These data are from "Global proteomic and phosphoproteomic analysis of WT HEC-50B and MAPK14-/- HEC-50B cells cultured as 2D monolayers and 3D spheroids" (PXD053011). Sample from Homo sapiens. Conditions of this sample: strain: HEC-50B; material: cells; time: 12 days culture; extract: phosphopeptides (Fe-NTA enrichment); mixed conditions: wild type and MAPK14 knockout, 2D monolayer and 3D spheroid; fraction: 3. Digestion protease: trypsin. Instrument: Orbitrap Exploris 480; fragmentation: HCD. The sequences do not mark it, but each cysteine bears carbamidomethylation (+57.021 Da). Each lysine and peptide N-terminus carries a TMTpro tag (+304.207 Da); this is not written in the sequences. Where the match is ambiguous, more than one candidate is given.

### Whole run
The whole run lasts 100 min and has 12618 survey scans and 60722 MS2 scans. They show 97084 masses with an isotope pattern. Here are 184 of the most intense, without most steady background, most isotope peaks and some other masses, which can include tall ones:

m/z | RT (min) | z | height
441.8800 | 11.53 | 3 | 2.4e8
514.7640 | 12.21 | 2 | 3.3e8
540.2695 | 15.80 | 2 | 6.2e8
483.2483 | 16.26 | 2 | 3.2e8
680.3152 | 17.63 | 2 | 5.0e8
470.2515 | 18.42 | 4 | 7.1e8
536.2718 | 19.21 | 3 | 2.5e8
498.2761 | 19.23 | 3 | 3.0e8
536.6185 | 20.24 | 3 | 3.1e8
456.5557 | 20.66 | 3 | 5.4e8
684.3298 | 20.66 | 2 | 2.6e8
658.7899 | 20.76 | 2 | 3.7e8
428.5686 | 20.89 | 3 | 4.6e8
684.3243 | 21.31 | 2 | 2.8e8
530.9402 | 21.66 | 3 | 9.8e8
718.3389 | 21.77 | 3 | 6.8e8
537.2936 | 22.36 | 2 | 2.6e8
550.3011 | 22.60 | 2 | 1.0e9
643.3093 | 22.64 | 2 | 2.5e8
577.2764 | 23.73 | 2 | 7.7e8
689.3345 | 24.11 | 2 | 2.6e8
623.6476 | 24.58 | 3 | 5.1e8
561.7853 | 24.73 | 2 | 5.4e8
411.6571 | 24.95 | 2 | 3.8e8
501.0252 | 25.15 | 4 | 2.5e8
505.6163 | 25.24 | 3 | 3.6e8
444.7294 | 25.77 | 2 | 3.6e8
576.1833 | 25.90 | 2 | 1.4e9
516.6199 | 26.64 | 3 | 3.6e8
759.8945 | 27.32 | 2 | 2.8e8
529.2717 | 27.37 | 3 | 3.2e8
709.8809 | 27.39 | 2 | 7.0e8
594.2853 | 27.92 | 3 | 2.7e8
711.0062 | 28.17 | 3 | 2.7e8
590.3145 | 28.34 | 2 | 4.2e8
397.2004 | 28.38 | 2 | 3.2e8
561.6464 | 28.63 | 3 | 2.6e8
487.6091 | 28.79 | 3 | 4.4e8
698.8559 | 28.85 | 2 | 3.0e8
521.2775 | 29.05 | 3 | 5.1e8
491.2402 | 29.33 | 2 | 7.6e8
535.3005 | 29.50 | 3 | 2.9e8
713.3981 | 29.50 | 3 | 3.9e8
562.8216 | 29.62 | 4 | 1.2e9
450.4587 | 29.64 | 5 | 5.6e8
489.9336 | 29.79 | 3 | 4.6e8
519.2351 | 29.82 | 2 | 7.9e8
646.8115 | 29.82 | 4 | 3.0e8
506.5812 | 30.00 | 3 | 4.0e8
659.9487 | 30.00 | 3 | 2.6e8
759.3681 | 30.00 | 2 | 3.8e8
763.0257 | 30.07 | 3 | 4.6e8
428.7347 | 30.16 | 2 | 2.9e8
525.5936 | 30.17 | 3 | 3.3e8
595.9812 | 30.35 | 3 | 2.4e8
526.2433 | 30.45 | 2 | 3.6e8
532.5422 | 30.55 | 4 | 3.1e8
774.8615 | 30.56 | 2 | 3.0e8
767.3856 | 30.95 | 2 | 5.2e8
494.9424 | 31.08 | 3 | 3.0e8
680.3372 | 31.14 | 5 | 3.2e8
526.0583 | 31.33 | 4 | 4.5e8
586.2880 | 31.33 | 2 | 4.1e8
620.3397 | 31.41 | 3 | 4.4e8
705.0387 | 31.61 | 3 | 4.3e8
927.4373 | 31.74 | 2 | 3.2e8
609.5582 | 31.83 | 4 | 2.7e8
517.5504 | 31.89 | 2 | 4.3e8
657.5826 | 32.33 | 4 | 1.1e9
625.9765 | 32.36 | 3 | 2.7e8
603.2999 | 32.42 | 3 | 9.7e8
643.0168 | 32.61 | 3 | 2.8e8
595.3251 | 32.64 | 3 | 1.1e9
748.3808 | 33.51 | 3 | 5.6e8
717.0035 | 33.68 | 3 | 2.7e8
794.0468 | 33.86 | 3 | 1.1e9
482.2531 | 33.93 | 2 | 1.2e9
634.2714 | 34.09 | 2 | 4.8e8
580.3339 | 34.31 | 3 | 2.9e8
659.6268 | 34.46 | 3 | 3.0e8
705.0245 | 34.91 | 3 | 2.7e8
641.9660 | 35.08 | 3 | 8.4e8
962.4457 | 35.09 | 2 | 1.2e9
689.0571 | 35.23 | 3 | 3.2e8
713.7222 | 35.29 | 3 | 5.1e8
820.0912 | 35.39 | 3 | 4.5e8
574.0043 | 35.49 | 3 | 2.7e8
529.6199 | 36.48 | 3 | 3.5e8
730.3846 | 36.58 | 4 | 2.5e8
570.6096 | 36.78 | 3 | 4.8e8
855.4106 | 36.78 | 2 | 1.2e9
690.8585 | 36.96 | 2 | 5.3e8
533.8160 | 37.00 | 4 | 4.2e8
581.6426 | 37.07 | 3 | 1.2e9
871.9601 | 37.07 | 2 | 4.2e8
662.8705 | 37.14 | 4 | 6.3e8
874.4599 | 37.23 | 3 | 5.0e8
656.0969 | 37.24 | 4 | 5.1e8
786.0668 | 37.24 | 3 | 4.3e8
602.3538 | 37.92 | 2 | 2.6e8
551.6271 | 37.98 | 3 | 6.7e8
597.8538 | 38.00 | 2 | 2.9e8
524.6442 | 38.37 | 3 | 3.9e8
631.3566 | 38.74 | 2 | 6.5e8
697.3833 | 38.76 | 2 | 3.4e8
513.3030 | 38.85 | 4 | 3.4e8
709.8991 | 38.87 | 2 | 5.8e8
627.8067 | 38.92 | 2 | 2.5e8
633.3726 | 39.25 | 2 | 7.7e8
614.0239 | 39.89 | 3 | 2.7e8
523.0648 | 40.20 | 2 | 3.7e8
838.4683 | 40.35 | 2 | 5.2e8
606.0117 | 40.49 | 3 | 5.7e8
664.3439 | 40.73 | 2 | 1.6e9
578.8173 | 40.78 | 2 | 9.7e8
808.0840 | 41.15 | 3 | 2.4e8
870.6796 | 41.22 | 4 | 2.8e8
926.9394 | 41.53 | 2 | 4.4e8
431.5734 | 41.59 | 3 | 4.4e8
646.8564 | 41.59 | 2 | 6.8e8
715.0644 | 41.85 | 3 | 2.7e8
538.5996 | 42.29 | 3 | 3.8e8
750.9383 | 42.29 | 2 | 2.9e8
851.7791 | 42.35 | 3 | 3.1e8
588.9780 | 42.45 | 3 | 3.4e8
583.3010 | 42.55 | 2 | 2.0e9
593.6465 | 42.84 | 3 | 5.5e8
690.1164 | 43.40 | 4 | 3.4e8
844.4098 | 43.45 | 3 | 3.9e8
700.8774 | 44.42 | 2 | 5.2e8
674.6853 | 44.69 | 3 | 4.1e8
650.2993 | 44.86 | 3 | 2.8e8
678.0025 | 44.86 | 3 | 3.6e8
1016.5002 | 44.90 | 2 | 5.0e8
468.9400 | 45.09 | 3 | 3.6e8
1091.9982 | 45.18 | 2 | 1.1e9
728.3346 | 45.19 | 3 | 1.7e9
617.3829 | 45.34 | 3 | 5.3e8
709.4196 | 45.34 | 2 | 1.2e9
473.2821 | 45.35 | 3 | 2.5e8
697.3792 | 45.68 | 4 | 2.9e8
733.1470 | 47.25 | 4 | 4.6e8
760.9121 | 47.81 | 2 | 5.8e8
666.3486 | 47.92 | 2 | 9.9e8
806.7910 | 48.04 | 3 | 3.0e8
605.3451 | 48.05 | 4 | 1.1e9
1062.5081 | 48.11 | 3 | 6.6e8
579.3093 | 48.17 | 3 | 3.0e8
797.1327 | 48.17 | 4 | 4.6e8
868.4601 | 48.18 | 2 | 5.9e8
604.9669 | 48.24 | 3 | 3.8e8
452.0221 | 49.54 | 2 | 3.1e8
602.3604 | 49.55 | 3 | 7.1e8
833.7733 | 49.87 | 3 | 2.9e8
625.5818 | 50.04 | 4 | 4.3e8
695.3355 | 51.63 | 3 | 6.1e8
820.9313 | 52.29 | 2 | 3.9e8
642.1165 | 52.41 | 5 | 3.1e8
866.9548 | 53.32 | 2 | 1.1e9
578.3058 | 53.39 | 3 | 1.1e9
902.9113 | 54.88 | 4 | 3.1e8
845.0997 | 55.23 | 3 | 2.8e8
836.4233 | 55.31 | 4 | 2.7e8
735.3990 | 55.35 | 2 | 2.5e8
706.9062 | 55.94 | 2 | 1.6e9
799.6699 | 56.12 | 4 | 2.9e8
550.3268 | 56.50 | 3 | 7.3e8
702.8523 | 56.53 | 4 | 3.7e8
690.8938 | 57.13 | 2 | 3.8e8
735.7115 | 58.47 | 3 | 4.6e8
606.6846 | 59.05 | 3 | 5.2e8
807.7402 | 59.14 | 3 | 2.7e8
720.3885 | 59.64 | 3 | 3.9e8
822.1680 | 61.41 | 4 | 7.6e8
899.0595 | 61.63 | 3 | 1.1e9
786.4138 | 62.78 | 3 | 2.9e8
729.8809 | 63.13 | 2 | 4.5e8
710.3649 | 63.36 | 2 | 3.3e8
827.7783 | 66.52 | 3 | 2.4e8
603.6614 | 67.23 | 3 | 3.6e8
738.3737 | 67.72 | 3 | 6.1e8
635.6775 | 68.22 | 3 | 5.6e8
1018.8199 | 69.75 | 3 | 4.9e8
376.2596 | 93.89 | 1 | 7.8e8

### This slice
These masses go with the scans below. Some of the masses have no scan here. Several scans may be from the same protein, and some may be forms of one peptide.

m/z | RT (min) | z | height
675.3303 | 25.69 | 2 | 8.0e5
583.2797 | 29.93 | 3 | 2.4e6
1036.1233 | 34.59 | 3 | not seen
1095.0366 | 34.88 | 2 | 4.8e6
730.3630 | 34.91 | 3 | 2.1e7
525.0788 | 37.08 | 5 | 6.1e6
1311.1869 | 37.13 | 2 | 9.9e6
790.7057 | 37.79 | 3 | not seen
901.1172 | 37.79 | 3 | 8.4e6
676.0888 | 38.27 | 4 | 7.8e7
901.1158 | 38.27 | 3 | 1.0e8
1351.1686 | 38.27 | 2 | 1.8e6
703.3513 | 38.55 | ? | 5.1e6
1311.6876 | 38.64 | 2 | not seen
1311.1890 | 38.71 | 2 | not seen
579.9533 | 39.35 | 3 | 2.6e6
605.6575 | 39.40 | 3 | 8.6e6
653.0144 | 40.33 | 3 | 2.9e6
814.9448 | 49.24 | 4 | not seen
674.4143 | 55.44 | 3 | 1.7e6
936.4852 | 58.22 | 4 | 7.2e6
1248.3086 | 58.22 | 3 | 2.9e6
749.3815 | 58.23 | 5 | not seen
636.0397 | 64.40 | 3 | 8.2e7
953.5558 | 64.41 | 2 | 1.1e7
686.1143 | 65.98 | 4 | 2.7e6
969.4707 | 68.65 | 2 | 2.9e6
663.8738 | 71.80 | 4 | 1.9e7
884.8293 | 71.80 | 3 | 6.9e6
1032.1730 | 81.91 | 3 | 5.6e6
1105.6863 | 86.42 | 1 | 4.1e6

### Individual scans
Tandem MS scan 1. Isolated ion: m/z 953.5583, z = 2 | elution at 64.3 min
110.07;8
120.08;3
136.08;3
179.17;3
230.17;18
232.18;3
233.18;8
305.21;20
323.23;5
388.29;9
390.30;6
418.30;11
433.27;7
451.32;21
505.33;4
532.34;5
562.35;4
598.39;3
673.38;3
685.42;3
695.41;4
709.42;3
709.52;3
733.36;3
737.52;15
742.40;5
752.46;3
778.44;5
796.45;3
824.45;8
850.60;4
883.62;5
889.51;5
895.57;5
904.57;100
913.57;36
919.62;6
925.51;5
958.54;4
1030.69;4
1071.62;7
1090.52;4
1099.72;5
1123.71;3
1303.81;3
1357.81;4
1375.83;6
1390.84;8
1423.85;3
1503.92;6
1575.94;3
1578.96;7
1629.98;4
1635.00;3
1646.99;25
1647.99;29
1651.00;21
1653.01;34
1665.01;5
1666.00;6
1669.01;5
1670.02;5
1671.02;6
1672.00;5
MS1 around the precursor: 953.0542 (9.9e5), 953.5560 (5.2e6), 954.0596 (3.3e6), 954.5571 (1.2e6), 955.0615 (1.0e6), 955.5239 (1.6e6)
ID: LSGFS[+79.9663]FKK
Assignment confidence: almost certain
Not ruled out: none in contention
Protein: Myristoylated alanine-rich C-kinase substrate (MARCKS, P29966)
Assigned peaks: 904.57: precursor-H3PO4(2+); 451.32: y1; 305.21: intact tag; 418.30: b1; 1390.84: y7-H3PO4; 390.30: a1; 925.51: b6-H3PO4; 778.44: b5-H3PO4; 1099.72: y4-H3PO4; 883.62: y2; 505.33: b2; 1357.81: b7-H3PO4; 562.35: b3; 1030.69: y3; 1303.81: y6-H3PO4; 709.42: b4; 120.08: imm(F)

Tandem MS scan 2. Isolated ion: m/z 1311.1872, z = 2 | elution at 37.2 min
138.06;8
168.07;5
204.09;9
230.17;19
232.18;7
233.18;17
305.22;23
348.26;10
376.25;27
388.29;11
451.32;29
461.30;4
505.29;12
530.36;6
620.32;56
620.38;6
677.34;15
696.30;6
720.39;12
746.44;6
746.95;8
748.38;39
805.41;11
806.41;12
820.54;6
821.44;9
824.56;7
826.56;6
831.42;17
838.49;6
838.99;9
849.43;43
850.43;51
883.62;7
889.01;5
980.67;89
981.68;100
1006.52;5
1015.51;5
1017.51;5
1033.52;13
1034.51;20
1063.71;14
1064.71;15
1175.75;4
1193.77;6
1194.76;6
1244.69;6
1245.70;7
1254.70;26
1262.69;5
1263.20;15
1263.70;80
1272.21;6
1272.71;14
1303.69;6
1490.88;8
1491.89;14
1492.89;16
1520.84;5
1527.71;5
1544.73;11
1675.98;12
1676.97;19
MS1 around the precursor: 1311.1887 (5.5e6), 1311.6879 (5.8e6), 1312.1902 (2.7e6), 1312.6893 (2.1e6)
ID: AEDGATPSPSNET[+79.9663]PKK
Assignment confidence: highly likely
Not ruled out: AEDGATPSPS[+79.9663]NETPKK, less likely
Protein: Myristoylated alanine-rich C-kinase substrate (MARCKS, P29966)
Assigned peaks (top candidate): 981.68: y3 M+1; 980.67: y3; 620.32: b3; 849.43: b6; 748.38: b5; 451.32: y1; 376.25: b1; 305.22: intact tag; 831.42: b6-H2O; 1492.89: y8-H3PO4 M+2; 677.34: b4; 1064.71: y4-H3PO4 M+1; 1063.71: y4-H3PO4; 1491.89: y8-H3PO4 M+1; 1033.52: b8; 505.29: b2; 720.39: a5; 348.26: a1; 821.44: a6; 1490.88: y8-H3PO4; 883.62: y2; 1015.51: b8-H2O

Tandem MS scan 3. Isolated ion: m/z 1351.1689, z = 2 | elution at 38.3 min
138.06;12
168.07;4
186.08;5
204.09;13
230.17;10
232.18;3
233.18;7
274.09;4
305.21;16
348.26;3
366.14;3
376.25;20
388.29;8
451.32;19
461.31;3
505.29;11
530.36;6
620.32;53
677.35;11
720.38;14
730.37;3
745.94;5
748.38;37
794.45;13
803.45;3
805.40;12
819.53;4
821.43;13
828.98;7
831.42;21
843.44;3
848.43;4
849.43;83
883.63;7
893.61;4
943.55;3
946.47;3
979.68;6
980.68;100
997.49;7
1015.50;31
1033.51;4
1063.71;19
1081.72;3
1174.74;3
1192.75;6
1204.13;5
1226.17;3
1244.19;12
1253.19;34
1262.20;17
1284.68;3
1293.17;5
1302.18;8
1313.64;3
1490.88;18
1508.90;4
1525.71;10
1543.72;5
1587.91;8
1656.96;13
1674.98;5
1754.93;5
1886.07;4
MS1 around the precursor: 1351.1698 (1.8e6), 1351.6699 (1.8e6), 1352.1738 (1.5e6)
Compared with scan 2, this peptide measures about 79.96 Da heavier. The peaks in common include that scan's b2, b3, b4, b5, b6, y1, y2 and y3.
ID: AEDGATPS[+79.9663]PSNET[+79.9663]PKK
Assignment confidence: highly likely
Not ruled out: AEDGATPS[+79.9663]PS[+79.9663]NETPKK, less likely
Protein: Myristoylated alanine-rich C-kinase substrate (MARCKS, P29966)
Assigned peaks (top candidate): 980.68: y3; 849.43: b6; 620.32: b3; 748.38: b5; 1015.50: b8-H3PO4; 831.42: b6-H2O; 376.25: b1; 1063.71: y4-H3PO4; 451.32: y1; 1490.88: y8-H3PO4; 305.21: intact tag; 720.38: a5; 821.43: a6; 505.29: b2; 677.35: b4; 1302.18: precursor-H3PO4(2+); 883.63: y2; 530.36: internal PK; 1192.75: y5-H3PO4; 745.94: y8-H3PO4(2+); 1754.93: y10-H3PO4; 348.26: a1; 730.37: b5-H2O; 1313.64: b11-H3PO4; 946.47: b7

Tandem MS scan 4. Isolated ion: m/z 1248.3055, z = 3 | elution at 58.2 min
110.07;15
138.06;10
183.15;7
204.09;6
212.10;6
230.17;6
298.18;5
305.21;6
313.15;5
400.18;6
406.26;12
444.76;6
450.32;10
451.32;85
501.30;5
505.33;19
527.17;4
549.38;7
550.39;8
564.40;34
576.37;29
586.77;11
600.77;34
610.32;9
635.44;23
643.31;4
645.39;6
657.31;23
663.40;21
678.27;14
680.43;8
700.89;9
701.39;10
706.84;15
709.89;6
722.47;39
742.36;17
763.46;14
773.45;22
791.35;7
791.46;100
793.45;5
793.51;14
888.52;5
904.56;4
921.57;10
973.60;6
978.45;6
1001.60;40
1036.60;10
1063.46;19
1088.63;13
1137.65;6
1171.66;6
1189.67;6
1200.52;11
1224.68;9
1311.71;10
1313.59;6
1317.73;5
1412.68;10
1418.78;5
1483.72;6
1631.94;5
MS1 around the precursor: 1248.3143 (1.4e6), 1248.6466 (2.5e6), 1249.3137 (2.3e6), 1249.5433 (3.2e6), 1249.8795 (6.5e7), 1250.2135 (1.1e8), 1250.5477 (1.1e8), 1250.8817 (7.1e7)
ID: TVASQPISTQTLVEGENDEQSSTDQASAIK
Assignment confidence: almost certain
Not ruled out: none in contention
Protein: E3 ubiquitin-protein ligase UBR4 (UBR4, Q5T4S7)
Assigned peaks: 791.46: b5; 451.32: y1; 1001.60: b7; 722.47: y4; 564.40: y2; 576.37: b3; 635.44: y3; 773.45: b5-H2O; 663.40: b4; 505.33: b2; 763.46: a5; 793.51: y5; 1088.63: b8; 406.26: b1; 921.57: y6; 1311.71: y10; 1036.60: y7; 1224.68: y9; 305.21: intact tag; 645.39: b4-H2O; 1137.65: y8; 1189.67: b9; 1171.66: b9-H2O; 973.60: a7; 313.15: internal SQP; 1418.78: b11; 1317.73: b10; 888.52: b6; 298.18: internal PIS

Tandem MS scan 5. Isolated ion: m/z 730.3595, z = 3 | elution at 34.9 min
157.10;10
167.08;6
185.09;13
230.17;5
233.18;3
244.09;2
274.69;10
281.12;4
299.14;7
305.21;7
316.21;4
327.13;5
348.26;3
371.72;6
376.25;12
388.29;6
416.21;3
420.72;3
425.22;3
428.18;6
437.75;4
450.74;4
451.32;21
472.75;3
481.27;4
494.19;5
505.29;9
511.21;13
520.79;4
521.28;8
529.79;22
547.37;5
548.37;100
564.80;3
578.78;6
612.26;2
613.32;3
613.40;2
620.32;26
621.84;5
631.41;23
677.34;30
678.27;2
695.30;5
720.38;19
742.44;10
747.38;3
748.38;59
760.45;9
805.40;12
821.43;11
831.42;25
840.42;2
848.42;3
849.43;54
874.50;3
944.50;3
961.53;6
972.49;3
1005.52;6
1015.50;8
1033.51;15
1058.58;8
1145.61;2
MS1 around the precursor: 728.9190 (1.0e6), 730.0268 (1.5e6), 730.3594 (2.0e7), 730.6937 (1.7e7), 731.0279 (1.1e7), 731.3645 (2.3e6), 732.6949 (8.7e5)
Compared with scan 2, this peptide measures about 432.30 Da lighter. Shared peaks include that scan's b1, b2, b3, b4, b5, b6, b8 and y1. Moved by the same mass: scan 2's y3 to 548.37 (y2 here).
ID: AEDGATPSPSNET[+79.9663]PK
Assignment confidence: almost certain
Not ruled out: none in contention
Protein: Myristoylated alanine-rich C-kinase substrate (MARCKS, P29966)
Assigned peaks: 548.37: y2; 748.38: b5; 849.43: b6; 677.34: b4; 620.32: b3; 831.42: b6-H2O; 631.41: y3-H3PO4; 529.79: y7-H3PO4(2+); 451.32: y1; 720.38: a5; 1033.51: b8; 185.09: internal PS; 376.25: b1; 821.43: a6; 274.69: y2(2+); 157.10: internal PS-CO; 505.29: b2; 760.45: y4-H3PO4; 1015.50: b8-H2O; 1058.58: y7-H3PO4; 305.21: intact tag; 299.14: internal PSN; 428.18: internal PSNE; 167.08: internal PS-H2O; 1005.52: a8; 578.78: y7(2+); 961.53: y6-H3PO4; 621.84: y9-H3PO4(2+); 316.21: y3-H3PO4(2+); 481.27: y6-H3PO4(2+); 281.12: internal PSN-H2O; 437.75: y5-H3PO4(2+); 874.50: y5-H3PO4; 348.26: a1; 244.09: internal NE; 612.26: internal PSPSNE; 840.42: y4-H2O; 1145.61: y8-H3PO4

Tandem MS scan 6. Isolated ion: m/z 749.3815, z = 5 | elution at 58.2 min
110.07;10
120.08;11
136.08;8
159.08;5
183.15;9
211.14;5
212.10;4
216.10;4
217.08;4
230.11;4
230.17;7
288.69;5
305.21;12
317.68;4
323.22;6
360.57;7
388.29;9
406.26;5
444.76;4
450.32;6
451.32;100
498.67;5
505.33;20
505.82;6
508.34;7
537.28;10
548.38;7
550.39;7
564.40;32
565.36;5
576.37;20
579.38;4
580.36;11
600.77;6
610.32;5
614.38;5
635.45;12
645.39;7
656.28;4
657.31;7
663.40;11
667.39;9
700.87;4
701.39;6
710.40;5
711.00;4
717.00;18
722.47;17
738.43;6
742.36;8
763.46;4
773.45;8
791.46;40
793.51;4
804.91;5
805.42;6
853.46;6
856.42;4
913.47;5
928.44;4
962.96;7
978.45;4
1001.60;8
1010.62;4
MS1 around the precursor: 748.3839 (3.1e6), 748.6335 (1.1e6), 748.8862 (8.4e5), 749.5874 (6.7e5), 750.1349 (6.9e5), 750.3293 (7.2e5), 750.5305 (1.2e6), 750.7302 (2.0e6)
The same neutral mass as scan 4, at another charge and at about the same time. Shared peaks include that scan's b4, b5, b7, y1, y2, y3, y4 and y5.
ID: TVASQPISTQTLVEGENDEQSSTDQASAIK
Assignment confidence: highly likely
Not ruled out: none in contention
Protein: E3 ubiquitin-protein ligase UBR4 (UBR4, Q5T4S7)
Assigned peaks: 451.32: y1; 791.46: b5; 564.40: y2; 505.33: b2; 576.37: b3; 722.47: y4; 305.21: intact tag; 635.45: y3; 663.40: b4; 183.15: internal PI-CO; 773.45: b5-H2O; 1001.60: b7; 548.38: a3; 645.39: b4-H2O; 406.26: b1; 159.08: internal AS; 211.14: internal PI; 217.08: internal TD; 212.10: internal TQ-H2O; 793.51: y5; 763.46: a5; 230.11: internal TQ; 216.10: internal SQ

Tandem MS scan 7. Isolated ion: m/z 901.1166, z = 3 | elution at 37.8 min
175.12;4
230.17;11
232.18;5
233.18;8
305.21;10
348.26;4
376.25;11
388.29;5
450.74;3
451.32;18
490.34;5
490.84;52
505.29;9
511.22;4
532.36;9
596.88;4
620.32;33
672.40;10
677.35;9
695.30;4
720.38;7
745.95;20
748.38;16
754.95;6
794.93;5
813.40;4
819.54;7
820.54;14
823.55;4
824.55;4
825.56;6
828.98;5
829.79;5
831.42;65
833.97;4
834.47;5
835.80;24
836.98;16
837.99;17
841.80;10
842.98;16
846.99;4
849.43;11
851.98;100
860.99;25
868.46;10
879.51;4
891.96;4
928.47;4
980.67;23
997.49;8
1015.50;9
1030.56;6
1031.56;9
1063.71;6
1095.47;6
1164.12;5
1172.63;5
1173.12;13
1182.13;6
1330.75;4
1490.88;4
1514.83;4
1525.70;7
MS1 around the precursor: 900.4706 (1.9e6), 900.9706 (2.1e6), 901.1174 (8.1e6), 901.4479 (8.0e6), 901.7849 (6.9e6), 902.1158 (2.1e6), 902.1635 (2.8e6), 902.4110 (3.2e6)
The same neutral mass as scan 3, at another charge. A modification may sit on another residue here, which would move the fragments between the two sites. The peaks in common include scan 3's b1, b2, b3, b4, b5, y1 and y3.
ID: AEDGAT[+79.9663]PSPSNET[+79.9663]PKK
Assignment confidence: more likely than not
Not ruled out: AEDGATPS[+79.9663]PSNET[+79.9663]PKK, less likely
Protein: Myristoylated alanine-rich C-kinase substrate (MARCKS, P29966)
Assigned peaks (top candidate): 831.42: b6-H3PO4; 490.84: y3(2+); 620.32: b3; 980.67: y3; 745.95: y8-H3PO4(2+); 451.32: y1; 837.99: y10-H3PO4(2+); 748.38: b5; 376.25: b1; 305.21: intact tag; 868.46: precursor-H3PO4(3+); 532.36: y4-H3PO4(2+); 1015.50: b8-H3PO4; 505.29: b2; 677.35: b4; 720.38: a5; 1063.71: y4-H3PO4; 1095.47: b8-H2O; 794.93: y8(2+); 1490.88: y8-H3PO4; 928.47: b7-H3PO4; 596.88: y5-H3PO4(2+); 348.26: a1

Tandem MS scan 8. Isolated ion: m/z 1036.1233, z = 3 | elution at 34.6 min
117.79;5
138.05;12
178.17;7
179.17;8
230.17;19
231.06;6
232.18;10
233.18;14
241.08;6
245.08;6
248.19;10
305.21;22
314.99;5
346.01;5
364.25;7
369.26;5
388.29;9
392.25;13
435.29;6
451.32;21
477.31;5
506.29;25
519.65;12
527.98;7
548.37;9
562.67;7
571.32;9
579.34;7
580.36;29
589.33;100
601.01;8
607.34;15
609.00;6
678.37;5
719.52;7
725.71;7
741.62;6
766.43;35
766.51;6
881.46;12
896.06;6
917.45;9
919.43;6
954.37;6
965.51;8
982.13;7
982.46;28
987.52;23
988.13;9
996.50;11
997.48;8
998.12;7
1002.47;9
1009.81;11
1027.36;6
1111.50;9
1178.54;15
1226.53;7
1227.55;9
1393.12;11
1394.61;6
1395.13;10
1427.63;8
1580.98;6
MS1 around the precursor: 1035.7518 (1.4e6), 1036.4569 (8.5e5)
ID: SNT[+79.9663]PM[+15.9949]GDKDDDDDDDADEK
Assignment confidence: almost certain
Not ruled out: none in contention
Protein: E3 ubiquitin-protein ligase UBR4 (UBR4, Q5T4S7)
Assigned peaks: 589.33: b3-H3PO4; 766.43: y4; 580.36: y2; 506.29: b2; 305.21: intact tag; 451.32: y1; 392.25: b1; 881.46: y5; 996.50: y6; 1111.50: y7; 1227.55: y8 M+1; 1002.47: y12(2+); 1226.53: y8; 364.25: a1; 678.37: y3-NH3

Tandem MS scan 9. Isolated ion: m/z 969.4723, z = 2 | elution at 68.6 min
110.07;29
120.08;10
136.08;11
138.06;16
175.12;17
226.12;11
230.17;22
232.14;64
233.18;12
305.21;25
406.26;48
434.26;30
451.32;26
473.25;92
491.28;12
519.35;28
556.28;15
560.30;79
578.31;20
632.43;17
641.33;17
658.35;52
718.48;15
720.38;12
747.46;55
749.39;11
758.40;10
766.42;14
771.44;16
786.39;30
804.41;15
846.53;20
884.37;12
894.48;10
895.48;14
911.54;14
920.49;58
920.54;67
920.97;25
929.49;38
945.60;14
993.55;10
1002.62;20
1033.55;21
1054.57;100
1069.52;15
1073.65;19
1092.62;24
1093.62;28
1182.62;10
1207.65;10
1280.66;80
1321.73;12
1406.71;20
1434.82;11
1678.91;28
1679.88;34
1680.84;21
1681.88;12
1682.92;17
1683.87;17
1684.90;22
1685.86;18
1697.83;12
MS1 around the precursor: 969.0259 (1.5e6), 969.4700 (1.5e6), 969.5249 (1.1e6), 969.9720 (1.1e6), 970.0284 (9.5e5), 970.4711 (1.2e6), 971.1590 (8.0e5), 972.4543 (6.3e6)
ID: EGS[+79.9663]PEPWLPLTDGR
Assignment confidence: almost certain
Not ruled out: none in contention
Protein: Pleckstrin homology domain-containing family N member 1 (PLEKHN1, Q494U1)
Assigned peaks: 1054.57: y9; 1280.66: y11; 560.30: b3-H3PO4; 232.14: y2; 920.49: precursor-H3PO4(2+); 658.35: y6; 406.26: a1; 786.39: b5-H3PO4; 434.26: b1; 305.21: intact tag; 1406.71: y13-H3PO4; 175.12: y1; 641.33: y6-NH3; 771.44: y7; 1069.52: b7-H3PO4; 491.28: b2; 884.37: b5; 1182.62: b8-H3PO4

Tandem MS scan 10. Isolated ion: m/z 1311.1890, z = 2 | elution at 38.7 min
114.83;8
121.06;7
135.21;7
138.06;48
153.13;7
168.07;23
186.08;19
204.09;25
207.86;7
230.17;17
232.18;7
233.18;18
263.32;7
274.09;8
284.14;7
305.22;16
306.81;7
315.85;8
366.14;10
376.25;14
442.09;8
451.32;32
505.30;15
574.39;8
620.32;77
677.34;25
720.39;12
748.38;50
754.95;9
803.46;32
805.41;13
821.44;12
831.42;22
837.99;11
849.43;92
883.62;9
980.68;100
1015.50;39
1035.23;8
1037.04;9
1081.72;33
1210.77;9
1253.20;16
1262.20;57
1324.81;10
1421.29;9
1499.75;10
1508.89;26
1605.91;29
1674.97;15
Same precursor as scan 2. A modification may sit on another residue here, which would move the fragments between the two sites. The peaks in common include that scan's b2, b3, b4, b5, b6, y1, y2 and y3.
ID: AEDGATPS[+79.9663]PSNETPKK
Assignment confidence: almost certain
Not ruled out: none in contention
Protein: Myristoylated alanine-rich C-kinase substrate (MARCKS, P29966)
Assigned peaks: 980.68: y3; 849.43: b6; 620.32: b3; 1262.20: precursor-H3PO4(2+); 748.38: b5; 1015.50: b8-H3PO4; 1081.72: y4; 451.32: y1; 1508.89: y8; 677.34: b4; 831.42: b6-H2O; 305.22: intact tag; 505.30: b2; 1674.97: y10-H3PO4; 376.25: b1; 720.39: a5; 821.44: a6; 837.99: y10-H3PO4(2+); 1324.81: y6; 754.95: y8(2+); 1210.77: y5; 1037.04: b15-H3PO4(2+); 883.62: y2

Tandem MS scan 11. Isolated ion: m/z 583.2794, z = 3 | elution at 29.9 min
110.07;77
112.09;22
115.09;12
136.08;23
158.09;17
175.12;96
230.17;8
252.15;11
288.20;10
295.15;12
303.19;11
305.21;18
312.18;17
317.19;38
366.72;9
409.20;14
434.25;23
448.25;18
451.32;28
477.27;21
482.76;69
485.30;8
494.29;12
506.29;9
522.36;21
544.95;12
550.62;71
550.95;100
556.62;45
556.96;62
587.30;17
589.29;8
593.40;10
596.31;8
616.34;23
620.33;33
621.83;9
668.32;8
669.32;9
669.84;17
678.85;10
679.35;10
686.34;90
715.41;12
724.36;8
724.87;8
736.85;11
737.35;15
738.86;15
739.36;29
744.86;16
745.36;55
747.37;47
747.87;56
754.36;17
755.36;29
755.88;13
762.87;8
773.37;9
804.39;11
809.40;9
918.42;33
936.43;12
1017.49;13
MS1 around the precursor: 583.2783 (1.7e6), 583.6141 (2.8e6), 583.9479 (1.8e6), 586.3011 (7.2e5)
ID: GDRVYS[+79.9663]PYNHR
Assignment confidence: almost certain
Not ruled out: none in contention
Protein: E3 ubiquitin-protein ligase Topors (TOPORS, Q9NS56)
Assigned peaks: 550.95: precursor-H3PO4(3+) M+1; 175.12: y1; 686.34: y5; 110.07: imm(H); 550.62: precursor-H3PO4(3+); 482.76: b6-H3PO4(2+); 317.19: b3(2+); 918.42: y7-H3PO4; 755.36: y6-H3PO4; 136.08: imm(Y); 616.34: b3-NH3; 112.09: imm(R-NH3); 477.27: b2; 448.25: b5(2+); 305.21: intact tag; 587.30: y9-H3PO4(2+); 669.84: b9-H3PO4(2+); 158.09: y1-NH3; 312.18: y2; 409.20: y3-NH3; 1017.49: y8-H3PO4; 715.41: b4-NH3; 669.32: y5-NH3; 366.72: b4(2+); 589.29: y4

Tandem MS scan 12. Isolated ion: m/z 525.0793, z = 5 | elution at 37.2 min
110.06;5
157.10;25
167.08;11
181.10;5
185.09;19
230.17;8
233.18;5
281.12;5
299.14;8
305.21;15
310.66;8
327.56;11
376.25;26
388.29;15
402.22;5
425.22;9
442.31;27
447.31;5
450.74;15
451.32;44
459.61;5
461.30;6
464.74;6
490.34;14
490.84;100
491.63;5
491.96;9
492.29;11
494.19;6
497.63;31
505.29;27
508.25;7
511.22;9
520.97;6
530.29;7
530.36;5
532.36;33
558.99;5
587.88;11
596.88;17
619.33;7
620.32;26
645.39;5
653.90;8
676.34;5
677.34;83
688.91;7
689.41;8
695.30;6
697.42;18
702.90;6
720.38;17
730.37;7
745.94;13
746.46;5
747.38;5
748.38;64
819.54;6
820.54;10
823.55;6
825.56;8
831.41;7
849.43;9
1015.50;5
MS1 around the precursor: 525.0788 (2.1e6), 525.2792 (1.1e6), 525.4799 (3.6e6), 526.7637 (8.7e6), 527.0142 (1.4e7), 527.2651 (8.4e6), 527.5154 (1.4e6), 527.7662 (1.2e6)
Same neutral mass as scan 2, in a different charge state and at about the same time. Recurring here: that scan's b1, b2, b3, b4, b5, b6 and y1.
ID: AEDGATPSPSNET[+79.9663]PKK
Assignment confidence: almost certain
Not ruled out: none in contention
Protein: Myristoylated alanine-rich C-kinase substrate (MARCKS, P29966)
Assigned peaks: 490.84: y3(2+); 677.34: b4; 748.38: b5; 451.32: y1; 532.36: y4-H3PO4(2+); 442.31: y2(2+); 505.29: b2; 620.32: b3; 376.25: b1; 157.10: internal PS-CO; 185.09: internal PS; 697.42: y7-H3PO4(2+); 720.38: a5; 596.88: y5-H3PO4(2+); 305.21: intact tag; 745.94: y8-H3PO4(2+); 167.08: internal PS-H2O; 327.56: y3(3+); 849.43: b6; 299.14: internal PSN; 653.90: y6-H3PO4(2+); 831.41: b6-H2O; 530.29: y8(3+); 730.37: b5-H2O; 530.36: internal PK; 1015.50: b8-H2O; 281.12: internal PSN-H2O

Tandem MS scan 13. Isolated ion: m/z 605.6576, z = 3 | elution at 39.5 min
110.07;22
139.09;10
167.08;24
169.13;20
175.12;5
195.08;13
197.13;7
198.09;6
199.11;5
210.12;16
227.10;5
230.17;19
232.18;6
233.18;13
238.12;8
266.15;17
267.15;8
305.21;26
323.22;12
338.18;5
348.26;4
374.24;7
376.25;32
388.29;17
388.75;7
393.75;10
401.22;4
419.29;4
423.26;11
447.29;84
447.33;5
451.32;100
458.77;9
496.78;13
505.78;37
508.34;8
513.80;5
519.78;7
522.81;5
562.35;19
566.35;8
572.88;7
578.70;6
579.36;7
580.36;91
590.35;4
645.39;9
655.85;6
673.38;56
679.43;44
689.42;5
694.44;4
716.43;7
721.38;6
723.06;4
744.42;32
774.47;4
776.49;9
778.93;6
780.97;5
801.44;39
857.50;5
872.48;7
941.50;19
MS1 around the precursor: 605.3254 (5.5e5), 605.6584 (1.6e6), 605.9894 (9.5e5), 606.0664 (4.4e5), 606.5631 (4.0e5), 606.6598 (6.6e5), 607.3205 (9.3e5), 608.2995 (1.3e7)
ID: AAPEAGAS[+79.9663]PVEK
Assignment confidence: almost certain
Not ruled out: none in contention
Protein: Myristoylated alanine-rich C-kinase substrate (MARCKS, P29966)
Assigned peaks: 451.32: y1; 580.36: y2; 447.29: b2; 673.38: b4; 679.43: y3; 801.44: b6; 744.42: b5; 376.25: b1; 305.21: intact tag; 169.13: internal PV-CO; 941.50: b8-H3PO4; 562.35: y2-H2O; 423.26: y5-H3PO4(2+); 776.49: y4; 458.77: y6-H3PO4(2+); 645.39: a4; 388.75: y4(2+); 197.13: internal PV; 872.48: b7; 716.43: a5; 227.10: internal PE; 199.11: internal PE-CO; 522.81: y8-H3PO4(2+); 348.26: a1; 419.29: a2

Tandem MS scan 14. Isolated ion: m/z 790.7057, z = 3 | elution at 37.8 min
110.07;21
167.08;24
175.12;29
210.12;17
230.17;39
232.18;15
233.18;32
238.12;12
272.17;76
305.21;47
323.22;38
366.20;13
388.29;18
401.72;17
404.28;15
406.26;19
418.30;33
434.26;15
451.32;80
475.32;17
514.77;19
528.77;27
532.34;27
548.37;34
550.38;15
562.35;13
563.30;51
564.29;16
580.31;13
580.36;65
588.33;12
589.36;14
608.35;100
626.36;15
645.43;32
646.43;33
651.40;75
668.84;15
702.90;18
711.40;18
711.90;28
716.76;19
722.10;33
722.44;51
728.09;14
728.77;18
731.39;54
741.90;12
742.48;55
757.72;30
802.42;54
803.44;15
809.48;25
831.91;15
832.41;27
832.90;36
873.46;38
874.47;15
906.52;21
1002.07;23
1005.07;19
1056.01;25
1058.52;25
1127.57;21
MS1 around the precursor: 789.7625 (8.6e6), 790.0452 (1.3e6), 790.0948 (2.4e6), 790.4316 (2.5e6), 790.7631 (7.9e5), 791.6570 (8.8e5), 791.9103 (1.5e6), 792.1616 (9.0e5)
ID: EEPAAAGS[+79.9663]GAAS[+79.9663]PSAAEK as its M+1 isotope
Assignment confidence: almost certain
Not ruled out: none in contention
Protein: Myristoylated alanine-rich C-kinase substrate (MARCKS, P29966)
Assigned peaks: 451.32: y1; 651.40: y3; 580.36: y2; 802.42: b5; 731.39: b4; 563.30: b2; 722.44: y4; 305.21: intact tag; 873.46: b6; 809.48: y5; 1127.57: b10-H3PO4; 906.52: y6; 406.26: a1; 434.26: b1; 562.35: y2-H2O

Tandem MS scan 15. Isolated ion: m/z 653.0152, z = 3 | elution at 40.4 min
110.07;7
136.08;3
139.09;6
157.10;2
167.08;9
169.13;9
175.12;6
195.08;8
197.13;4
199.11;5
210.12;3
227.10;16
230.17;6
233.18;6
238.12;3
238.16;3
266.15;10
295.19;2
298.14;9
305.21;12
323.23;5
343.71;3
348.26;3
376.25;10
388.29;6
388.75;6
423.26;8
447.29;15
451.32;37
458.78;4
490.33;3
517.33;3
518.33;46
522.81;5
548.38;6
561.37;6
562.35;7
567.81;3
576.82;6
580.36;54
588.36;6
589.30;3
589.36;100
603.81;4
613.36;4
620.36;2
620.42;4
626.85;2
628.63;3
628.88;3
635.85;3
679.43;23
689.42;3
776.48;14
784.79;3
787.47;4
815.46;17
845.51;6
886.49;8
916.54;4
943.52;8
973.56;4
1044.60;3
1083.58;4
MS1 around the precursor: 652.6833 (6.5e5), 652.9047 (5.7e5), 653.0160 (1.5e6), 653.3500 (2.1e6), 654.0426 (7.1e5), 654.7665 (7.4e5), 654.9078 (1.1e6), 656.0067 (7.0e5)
Against scan 13, the neutral mass is about 142.07 Da heavier. Recurring here: that scan's b1, b2, y1, y2, y3, y4 and y4(2+). Shifted by that mass: that scan's b4 to 815.46 (b6 here), b5 to 886.49 (b7 here), b6 to 943.52 (b8 here).
ID: AAAAPEAGAS[+79.9663]PVEK
Assignment confidence: almost certain
Not ruled out: none in contention
Protein: Myristoylated alanine-rich C-kinase substrate (MARCKS, P29966)
Assigned peaks: 589.36: b4; 580.36: y2; 518.33: b3; 451.32: y1; 679.43: y3; 815.46: b6; 227.10: internal PE; 447.29: b2; 776.48: y4; 305.21: intact tag; 376.25: b1; 169.13: internal PV-CO; 298.14: internal APE; 943.52: b8; 886.49: b7; 423.26: y5-H3PO4(2+); 562.35: y2-H2O; 561.37: a4; 845.51: y5-H3PO4; 388.75: y4(2+); 199.11: internal PE-CO; 522.81: y8-H3PO4(2+); 458.78: y6-H3PO4(2+); 1083.58: b10-H3PO4; 916.54: y6-H3PO4; 973.56: y7-H3PO4; 197.13: internal PV; 787.47: a6; 348.26: a1; 490.33: a3; 1044.60: y8-H3PO4; 635.85: y10-H3PO4(2+); 620.36: precursor-H3PO4(3+)

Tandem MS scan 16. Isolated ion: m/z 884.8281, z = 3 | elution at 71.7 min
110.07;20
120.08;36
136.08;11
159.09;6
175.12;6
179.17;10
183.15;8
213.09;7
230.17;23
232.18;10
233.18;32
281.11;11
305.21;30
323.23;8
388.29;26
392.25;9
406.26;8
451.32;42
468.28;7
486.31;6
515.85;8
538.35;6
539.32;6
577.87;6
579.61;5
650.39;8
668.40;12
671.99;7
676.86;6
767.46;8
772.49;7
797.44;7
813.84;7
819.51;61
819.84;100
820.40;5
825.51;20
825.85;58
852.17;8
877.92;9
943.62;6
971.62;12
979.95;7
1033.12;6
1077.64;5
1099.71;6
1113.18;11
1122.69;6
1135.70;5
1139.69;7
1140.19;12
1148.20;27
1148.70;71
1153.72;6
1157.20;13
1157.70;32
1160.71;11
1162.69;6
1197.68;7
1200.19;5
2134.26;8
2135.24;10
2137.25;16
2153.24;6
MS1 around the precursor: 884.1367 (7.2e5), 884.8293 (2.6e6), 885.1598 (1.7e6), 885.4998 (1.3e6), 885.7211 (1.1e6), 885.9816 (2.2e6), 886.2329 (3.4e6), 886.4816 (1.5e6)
ID: SFKLS[+79.9663]GFS[+79.9663]FKK
Assignment confidence: almost certain
Not ruled out: none in contention
Protein: Myristoylated alanine-rich C-kinase substrate (MARCKS, P29966)
Assigned peaks: 451.32: y1; 120.08: imm(F); 305.21: intact tag; 971.62: b3; 392.25: b1; 515.85: y3(2+); 852.17: precursor-H3PO4(3+); 1197.68: y4; 1099.71: y4-H3PO4; 486.31: b3(2+); 539.32: b2; 1153.72: b5-H3PO4; 943.62: a3

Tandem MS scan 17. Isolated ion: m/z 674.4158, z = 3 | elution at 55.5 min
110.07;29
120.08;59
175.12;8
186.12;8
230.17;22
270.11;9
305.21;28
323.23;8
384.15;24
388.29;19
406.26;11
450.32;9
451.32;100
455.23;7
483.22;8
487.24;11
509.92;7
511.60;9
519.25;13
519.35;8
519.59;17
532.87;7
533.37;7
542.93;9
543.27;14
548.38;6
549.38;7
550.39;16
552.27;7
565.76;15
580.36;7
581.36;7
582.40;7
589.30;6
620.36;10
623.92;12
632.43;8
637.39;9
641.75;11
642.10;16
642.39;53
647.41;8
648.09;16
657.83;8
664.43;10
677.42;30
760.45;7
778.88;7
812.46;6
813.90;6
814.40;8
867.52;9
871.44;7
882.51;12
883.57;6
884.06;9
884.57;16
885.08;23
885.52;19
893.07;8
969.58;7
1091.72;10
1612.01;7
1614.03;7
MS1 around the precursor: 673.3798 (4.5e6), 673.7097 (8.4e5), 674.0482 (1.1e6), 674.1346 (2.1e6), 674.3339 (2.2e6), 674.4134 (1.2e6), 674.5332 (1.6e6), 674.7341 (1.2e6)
ID: TILKVT[+79.9663]PEK
Assignment confidence: almost certain
Not ruled out: none in contention
Protein: Filamin-A-interacting protein 1 (FILIP1, Q7Z7B0)
Assigned peaks: 451.32: y1; 677.42: y3; 305.21: intact tag; 623.92: b6-H3PO4(2+); 406.26: b1; 641.75: precursor-H3PO4(3+); 519.35: b2; 632.43: b3; 582.40: b5(2+); 533.37: b4(2+) M+1; 580.36: y2; 760.45: y4-H3PO4; 532.87: b4(2+)

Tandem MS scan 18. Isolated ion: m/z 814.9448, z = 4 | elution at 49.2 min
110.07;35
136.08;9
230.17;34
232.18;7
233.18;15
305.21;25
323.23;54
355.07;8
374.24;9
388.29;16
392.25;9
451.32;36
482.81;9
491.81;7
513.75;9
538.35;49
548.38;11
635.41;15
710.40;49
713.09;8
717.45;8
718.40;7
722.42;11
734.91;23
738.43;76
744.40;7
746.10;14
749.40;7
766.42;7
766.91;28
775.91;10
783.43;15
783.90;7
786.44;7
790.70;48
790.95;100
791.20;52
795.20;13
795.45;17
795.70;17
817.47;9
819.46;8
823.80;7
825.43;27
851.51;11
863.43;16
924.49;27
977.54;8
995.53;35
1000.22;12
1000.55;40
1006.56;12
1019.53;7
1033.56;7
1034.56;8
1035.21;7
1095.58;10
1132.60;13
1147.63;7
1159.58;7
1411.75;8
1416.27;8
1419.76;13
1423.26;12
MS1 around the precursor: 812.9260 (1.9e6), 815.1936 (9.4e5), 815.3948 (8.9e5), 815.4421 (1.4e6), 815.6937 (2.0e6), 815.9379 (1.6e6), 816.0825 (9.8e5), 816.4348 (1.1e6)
ID: LEMNTLN[+0.9840]VM[+15.9949]LGTLNLALVAEQESK
Assignment confidence: less likely
Not ruled out: LEMNTLNVM[+15.9949]LGTLN[+0.9840]LALVAEQESK, less likely
Protein: E3 ubiquitin-protein ligase UBR4 (UBR4, Q5T4S7), if the peptide is right
Assigned peaks (top candidate): 538.35: y2; 451.32: y1; 995.53: y6; 924.49: y5; 305.21: intact tag; 795.45: y4; 1006.56: b6

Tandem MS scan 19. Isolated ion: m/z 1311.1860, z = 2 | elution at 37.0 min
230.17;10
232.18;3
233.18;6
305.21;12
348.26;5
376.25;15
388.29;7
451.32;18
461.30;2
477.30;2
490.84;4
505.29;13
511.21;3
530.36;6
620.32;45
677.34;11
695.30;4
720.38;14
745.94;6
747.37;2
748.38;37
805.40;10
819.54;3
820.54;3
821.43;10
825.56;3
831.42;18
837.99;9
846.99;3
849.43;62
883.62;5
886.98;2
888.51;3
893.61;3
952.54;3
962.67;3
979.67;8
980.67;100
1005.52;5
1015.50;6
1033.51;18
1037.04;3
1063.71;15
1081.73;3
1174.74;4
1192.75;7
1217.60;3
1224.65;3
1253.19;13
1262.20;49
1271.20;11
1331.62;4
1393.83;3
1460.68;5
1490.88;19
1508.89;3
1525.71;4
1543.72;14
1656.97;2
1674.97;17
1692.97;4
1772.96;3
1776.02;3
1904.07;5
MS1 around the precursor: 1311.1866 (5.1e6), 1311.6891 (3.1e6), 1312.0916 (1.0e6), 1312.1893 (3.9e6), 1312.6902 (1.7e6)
Same precursor as scan 2 and at about the same time. Recurring here: scan 2's b3, b4, b5, b6, b8, y1, y2 and y3.
ID: AEDGATPSPSNET[+79.9663]PKK
Assignment confidence: almost certain
Not ruled out: none in contention
Protein: Myristoylated alanine-rich C-kinase substrate (MARCKS, P29966)
Assigned peaks: 980.67: y3; 849.43: b6; 1262.20: precursor-H3PO4(2+); 620.32: b3; 748.38: b5; 1490.88: y8-H3PO4; 1033.51: b8; 451.32: y1; 831.42: b6-H2O; 1674.97: y10-H3PO4; 376.25: b1; 1063.71: y4-H3PO4; 720.38: a5; 1543.72: b13-H3PO4; 505.29: b2; 305.21: intact tag; 677.34: b4; 821.43: a6; 837.99: y10-H3PO4(2+); 1192.75: y5-H3PO4; 1015.50: b8-H2O; 745.94: y8-H3PO4(2+); 530.36: internal PK; 883.62: y2; 1005.52: a8; 1460.68: b12; 1904.07: y13-H3PO4; 348.26: a1; 888.51: y11-H3PO4(2+); 1393.83: y7-H3PO4; 1037.04: b15-H3PO4(2+); 1217.60: b10; 1776.02: y11-H3PO4; 1772.96: y10; 952.54: y13-H3PO4(2+); 962.67: y3-H2O; 477.30: a2; 886.98: y10(2+)

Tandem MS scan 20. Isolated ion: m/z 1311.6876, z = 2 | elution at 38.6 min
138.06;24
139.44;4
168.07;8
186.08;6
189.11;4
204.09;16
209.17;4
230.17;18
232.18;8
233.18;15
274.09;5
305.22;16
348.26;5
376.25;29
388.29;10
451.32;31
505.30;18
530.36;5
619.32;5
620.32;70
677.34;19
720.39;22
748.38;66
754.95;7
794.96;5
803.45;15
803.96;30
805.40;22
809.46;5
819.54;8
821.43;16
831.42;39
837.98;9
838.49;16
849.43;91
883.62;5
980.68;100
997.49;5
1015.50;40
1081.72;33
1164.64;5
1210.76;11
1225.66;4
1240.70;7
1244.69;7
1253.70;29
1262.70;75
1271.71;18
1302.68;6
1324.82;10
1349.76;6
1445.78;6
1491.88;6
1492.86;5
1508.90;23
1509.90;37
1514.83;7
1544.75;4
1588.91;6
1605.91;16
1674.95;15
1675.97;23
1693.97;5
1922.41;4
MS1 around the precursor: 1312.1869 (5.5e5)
ID: AEDGATPS[+79.9663]PSNETPKK as its M+1 isotope
Assignment confidence: almost certain
Not ruled out: none in contention
Protein: Myristoylated alanine-rich C-kinase substrate (MARCKS, P29966)
Assigned peaks: 980.68: y3; 849.43: b6; 620.32: b3; 748.38: b5; 1015.50: b8-H3PO4; 831.42: b6-H2O; 1509.90: y8 M+1; 1081.72: y4; 451.32: y1; 376.25: b1; 1508.90: y8; 1675.97: y10-H3PO4 M+1; 720.39: a5; 677.34: b4; 505.30: b2; 821.43: a6; 305.22: intact tag; 1674.95: y10-H3PO4; 1210.76: y5; 1324.82: y6; 837.98: y10-H3PO4(2+); 754.95: y8(2+); 1302.68: precursor-NH3(2+); 883.62: y2; 530.36: internal PK; 348.26: a1

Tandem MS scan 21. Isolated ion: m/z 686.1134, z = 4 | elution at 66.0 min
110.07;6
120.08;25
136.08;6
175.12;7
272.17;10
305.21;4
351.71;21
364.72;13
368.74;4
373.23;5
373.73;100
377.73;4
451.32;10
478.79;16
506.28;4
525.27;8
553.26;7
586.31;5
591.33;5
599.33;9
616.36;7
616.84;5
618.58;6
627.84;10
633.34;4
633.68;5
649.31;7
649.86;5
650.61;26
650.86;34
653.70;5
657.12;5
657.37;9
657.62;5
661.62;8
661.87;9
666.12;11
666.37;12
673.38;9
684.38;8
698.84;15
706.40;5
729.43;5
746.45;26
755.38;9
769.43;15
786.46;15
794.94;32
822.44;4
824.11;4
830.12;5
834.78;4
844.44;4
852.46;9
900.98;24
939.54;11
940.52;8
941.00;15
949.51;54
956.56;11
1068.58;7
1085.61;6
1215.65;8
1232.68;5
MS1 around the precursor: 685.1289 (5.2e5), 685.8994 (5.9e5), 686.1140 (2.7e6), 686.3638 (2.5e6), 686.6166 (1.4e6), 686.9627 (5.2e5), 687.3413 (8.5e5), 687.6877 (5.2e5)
ID: RTTT[+79.9663]PPDSGVLFEGLGISTRPR
Assignment confidence: highly likely
Not ruled out: none in contention
Protein: E3 ubiquitin-protein ligase Topors (TOPORS, Q9NS56)
Assigned peaks: 373.73: b4-H3PO4(2+); 949.51: y18(2+); 794.94: y15(2+); 746.45: b4-H3PO4; 120.08: imm(F); 900.98: y17(2+); 478.79: y9(2+); 786.46: y7; 769.43: y7-NH3; 941.00: y18-NH3(2+); 698.84: b10(2+); 939.54: y9-NH3; 956.56: y9; 272.17: y2; 673.38: y12(2+); 599.33: y5-NH3; 661.87: precursor-H3PO4(4+) M+1; 755.38: b11(2+); 852.46: y16(2+); 661.62: precursor-H3PO4(4+); 1215.65: y11-NH3; 616.36: y5; 1068.58: y10-NH3; 553.26: internal PPDSGV; 175.12: y1; 649.31: b9(2+); 1085.61: y10; 729.43: y6; 633.68: y18(3+) M+1; 616.84: y11(2+); 1232.68: y11; 706.40: b11-H3PO4(2+); 633.34: y18(3+); 305.21: intact tag

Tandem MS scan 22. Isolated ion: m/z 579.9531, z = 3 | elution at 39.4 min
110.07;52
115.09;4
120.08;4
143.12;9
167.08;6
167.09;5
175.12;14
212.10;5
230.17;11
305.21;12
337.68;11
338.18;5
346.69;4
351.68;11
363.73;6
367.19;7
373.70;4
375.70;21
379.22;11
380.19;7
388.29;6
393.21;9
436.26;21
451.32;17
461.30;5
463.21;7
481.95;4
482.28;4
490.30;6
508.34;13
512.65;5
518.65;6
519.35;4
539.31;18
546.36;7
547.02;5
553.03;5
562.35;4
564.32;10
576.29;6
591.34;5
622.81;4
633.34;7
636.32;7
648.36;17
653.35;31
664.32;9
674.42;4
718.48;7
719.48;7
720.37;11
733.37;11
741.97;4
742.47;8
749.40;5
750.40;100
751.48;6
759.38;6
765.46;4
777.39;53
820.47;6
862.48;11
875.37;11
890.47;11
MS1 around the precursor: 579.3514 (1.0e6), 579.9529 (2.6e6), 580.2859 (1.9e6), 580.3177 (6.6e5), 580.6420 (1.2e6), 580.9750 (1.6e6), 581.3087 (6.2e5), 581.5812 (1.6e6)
ID: MQS[+79.9663]SGIPNGGHIR
Assignment confidence: more likely than not
Not ruled out: MQSS[+79.9663]GIPNGGHIR, less likely
Protein: E3 ubiquitin-protein ligase UBR4 (UBR4, Q5T4S7)
Assigned peaks (top candidate): 750.40: y7; 777.39: b5-H3PO4; 110.07: imm(H); 653.35: y6; 436.26: b1; 375.70: y7(2+); 539.31: y5; 175.12: y1; 305.21: intact tag; 720.37: b4-H3PO4; 733.37: y7-NH3; 875.37: b5; 890.47: b6-H3PO4; 564.32: b2; 367.19: y7-NH3(2+); 463.21: internal PNGGH; 636.32: y6-NH3; 633.34: b3-H3PO4; 576.29: internal PNGGHI; 212.10: internal PN; 482.28: y4

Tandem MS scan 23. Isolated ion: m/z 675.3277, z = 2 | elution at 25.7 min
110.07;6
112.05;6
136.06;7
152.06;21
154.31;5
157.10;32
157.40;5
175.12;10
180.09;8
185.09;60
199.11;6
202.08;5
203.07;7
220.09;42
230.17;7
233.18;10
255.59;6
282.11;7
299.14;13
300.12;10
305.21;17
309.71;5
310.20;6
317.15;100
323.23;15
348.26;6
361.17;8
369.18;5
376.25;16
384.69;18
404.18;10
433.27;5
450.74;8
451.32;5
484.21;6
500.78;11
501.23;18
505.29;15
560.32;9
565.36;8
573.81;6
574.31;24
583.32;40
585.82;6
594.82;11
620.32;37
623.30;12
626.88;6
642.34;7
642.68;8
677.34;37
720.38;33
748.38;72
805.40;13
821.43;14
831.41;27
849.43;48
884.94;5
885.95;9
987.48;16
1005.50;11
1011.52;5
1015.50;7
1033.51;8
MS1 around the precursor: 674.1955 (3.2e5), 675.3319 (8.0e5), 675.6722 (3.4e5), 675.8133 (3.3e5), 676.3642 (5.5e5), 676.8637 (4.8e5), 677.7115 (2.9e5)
Compared with scan 5, this peptide measures about 839.42 Da lighter. Recurring here: that scan's b1, b2, b3, b4, b5, b6 and b8.
ID: AEDGATPSPSN
Assignment confidence: almost certain
Not ruled out: none in contention
Protein: Myristoylated alanine-rich C-kinase substrate (MARCKS, P29966)
Assigned peaks: 317.15: y3; 748.38: b5; 185.09: internal PS; 849.43: b6; 220.09: y2; 677.34: b4; 620.32: b3; 720.38: a5; 157.10: internal PS-CO; 831.41: b6-H2O; 501.23: y5; 305.21: intact tag; 376.25: b1; 505.29: b2; 821.43: a6; 299.14: y3-H2O; 404.18: y4; 300.12: y3-NH3; 1033.51: b8; 1015.50: b8-H2O; 203.07: y2-NH3; 484.21: y5-NH3; 199.11: internal TP; 348.26: a1; 202.08: y2-H2O; 369.18: internal PSPS

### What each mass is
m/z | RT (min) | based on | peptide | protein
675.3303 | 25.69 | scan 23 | AEDGATPSPSN | MARCKS
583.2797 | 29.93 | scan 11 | GDRVYS[+79.9663]PYNHR | TOPORS
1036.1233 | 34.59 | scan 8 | SNT[+79.9663]PM[+15.9949]GDKDDDDDDDADEK | UBR4
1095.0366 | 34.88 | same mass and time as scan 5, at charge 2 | AEDGATPSPSNET[+79.9663]PK | MARCKS
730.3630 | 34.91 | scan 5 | AEDGATPSPSNET[+79.9663]PK | MARCKS
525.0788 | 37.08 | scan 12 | AEDGATPSPSNET[+79.9663]PKK | MARCKS
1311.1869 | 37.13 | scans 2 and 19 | AEDGATPSPSNET[+79.9663]PKK | MARCKS
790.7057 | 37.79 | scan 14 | EEPAAAGS[+79.9663]GAAS[+79.9663]PSAAEK as its M+1 isotope | MARCKS
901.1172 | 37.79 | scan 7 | AEDGAT[+79.9663]PSPSNET[+79.9663]PKK (site uncertain) | MARCKS
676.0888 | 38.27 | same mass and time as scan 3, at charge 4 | AEDGATPS[+79.9663]PSNET[+79.9663]PKK (site uncertain) | MARCKS
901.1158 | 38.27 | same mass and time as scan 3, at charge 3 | AEDGATPS[+79.9663]PSNET[+79.9663]PKK (site uncertain) | MARCKS
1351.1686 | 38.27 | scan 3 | AEDGATPS[+79.9663]PSNET[+79.9663]PKK (site uncertain) | MARCKS
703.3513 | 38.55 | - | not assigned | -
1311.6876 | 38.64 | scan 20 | AEDGATPS[+79.9663]PSNETPKK as its M+1 isotope | MARCKS
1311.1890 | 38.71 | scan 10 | AEDGATPS[+79.9663]PSNETPKK | MARCKS
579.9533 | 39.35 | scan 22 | MQS[+79.9663]SGIPNGGHIR (site uncertain) | UBR4
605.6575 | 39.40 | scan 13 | AAPEAGAS[+79.9663]PVEK | MARCKS
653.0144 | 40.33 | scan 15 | AAAAPEAGAS[+79.9663]PVEK | MARCKS
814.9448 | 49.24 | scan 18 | LEMNTLN[+0.9840]VM[+15.9949]LGTLNLALVAEQESK (only a guess) | UBR4, if the peptide is right
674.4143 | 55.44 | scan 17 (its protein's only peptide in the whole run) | TILKVT[+79.9663]PEK | FILIP1 (rests on one peptide)
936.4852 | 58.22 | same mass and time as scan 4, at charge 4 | TVASQPISTQTLVEGENDEQSSTDQASAIK | UBR4
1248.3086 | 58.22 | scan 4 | TVASQPISTQTLVEGENDEQSSTDQASAIK | UBR4
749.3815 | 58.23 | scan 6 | TVASQPISTQTLVEGENDEQSSTDQASAIK | UBR4
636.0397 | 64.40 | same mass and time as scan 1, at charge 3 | LSGFS[+79.9663]FKK | MARCKS
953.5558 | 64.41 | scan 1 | LSGFS[+79.9663]FKK | MARCKS
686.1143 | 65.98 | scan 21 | RTTT[+79.9663]PPDSGVLFEGLGISTRPR | TOPORS
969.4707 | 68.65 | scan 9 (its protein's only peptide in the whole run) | EGS[+79.9663]PEPWLPLTDGR | PLEKHN1 (rests on one peptide)
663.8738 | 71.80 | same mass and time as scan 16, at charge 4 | SFKLS[+79.9663]GFS[+79.9663]FKK | MARCKS
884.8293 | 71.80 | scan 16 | SFKLS[+79.9663]GFS[+79.9663]FKK | MARCKS
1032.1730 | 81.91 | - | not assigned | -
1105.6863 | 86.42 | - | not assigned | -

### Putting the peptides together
- Scans 1, 2, 3, 5, 7, 10, 12, 13, 14, 15, 16, 19, 20 and 23: 8 peptides of Myristoylated alanine-rich C-kinase substrate (MARCKS, P29966). These scans cover residues 70-87, 92-105, 138-153 and 163-173 of its 332 residues.
- Scans 4, 6, 8 and 22: 3 peptides of E3 ubiquitin-protein ligase UBR4 (UBR4, Q5T4S7). These scans cover residues 205-234 and 2722-2753 of its 5183 residues. Scan 18 may belong here too.
- Scans 11 and 21: 2 peptides of E3 ubiquitin-protein ligase Topors (TOPORS, Q9NS56). These scans cover residues 202-223 and 580-590 of its 1045 residues.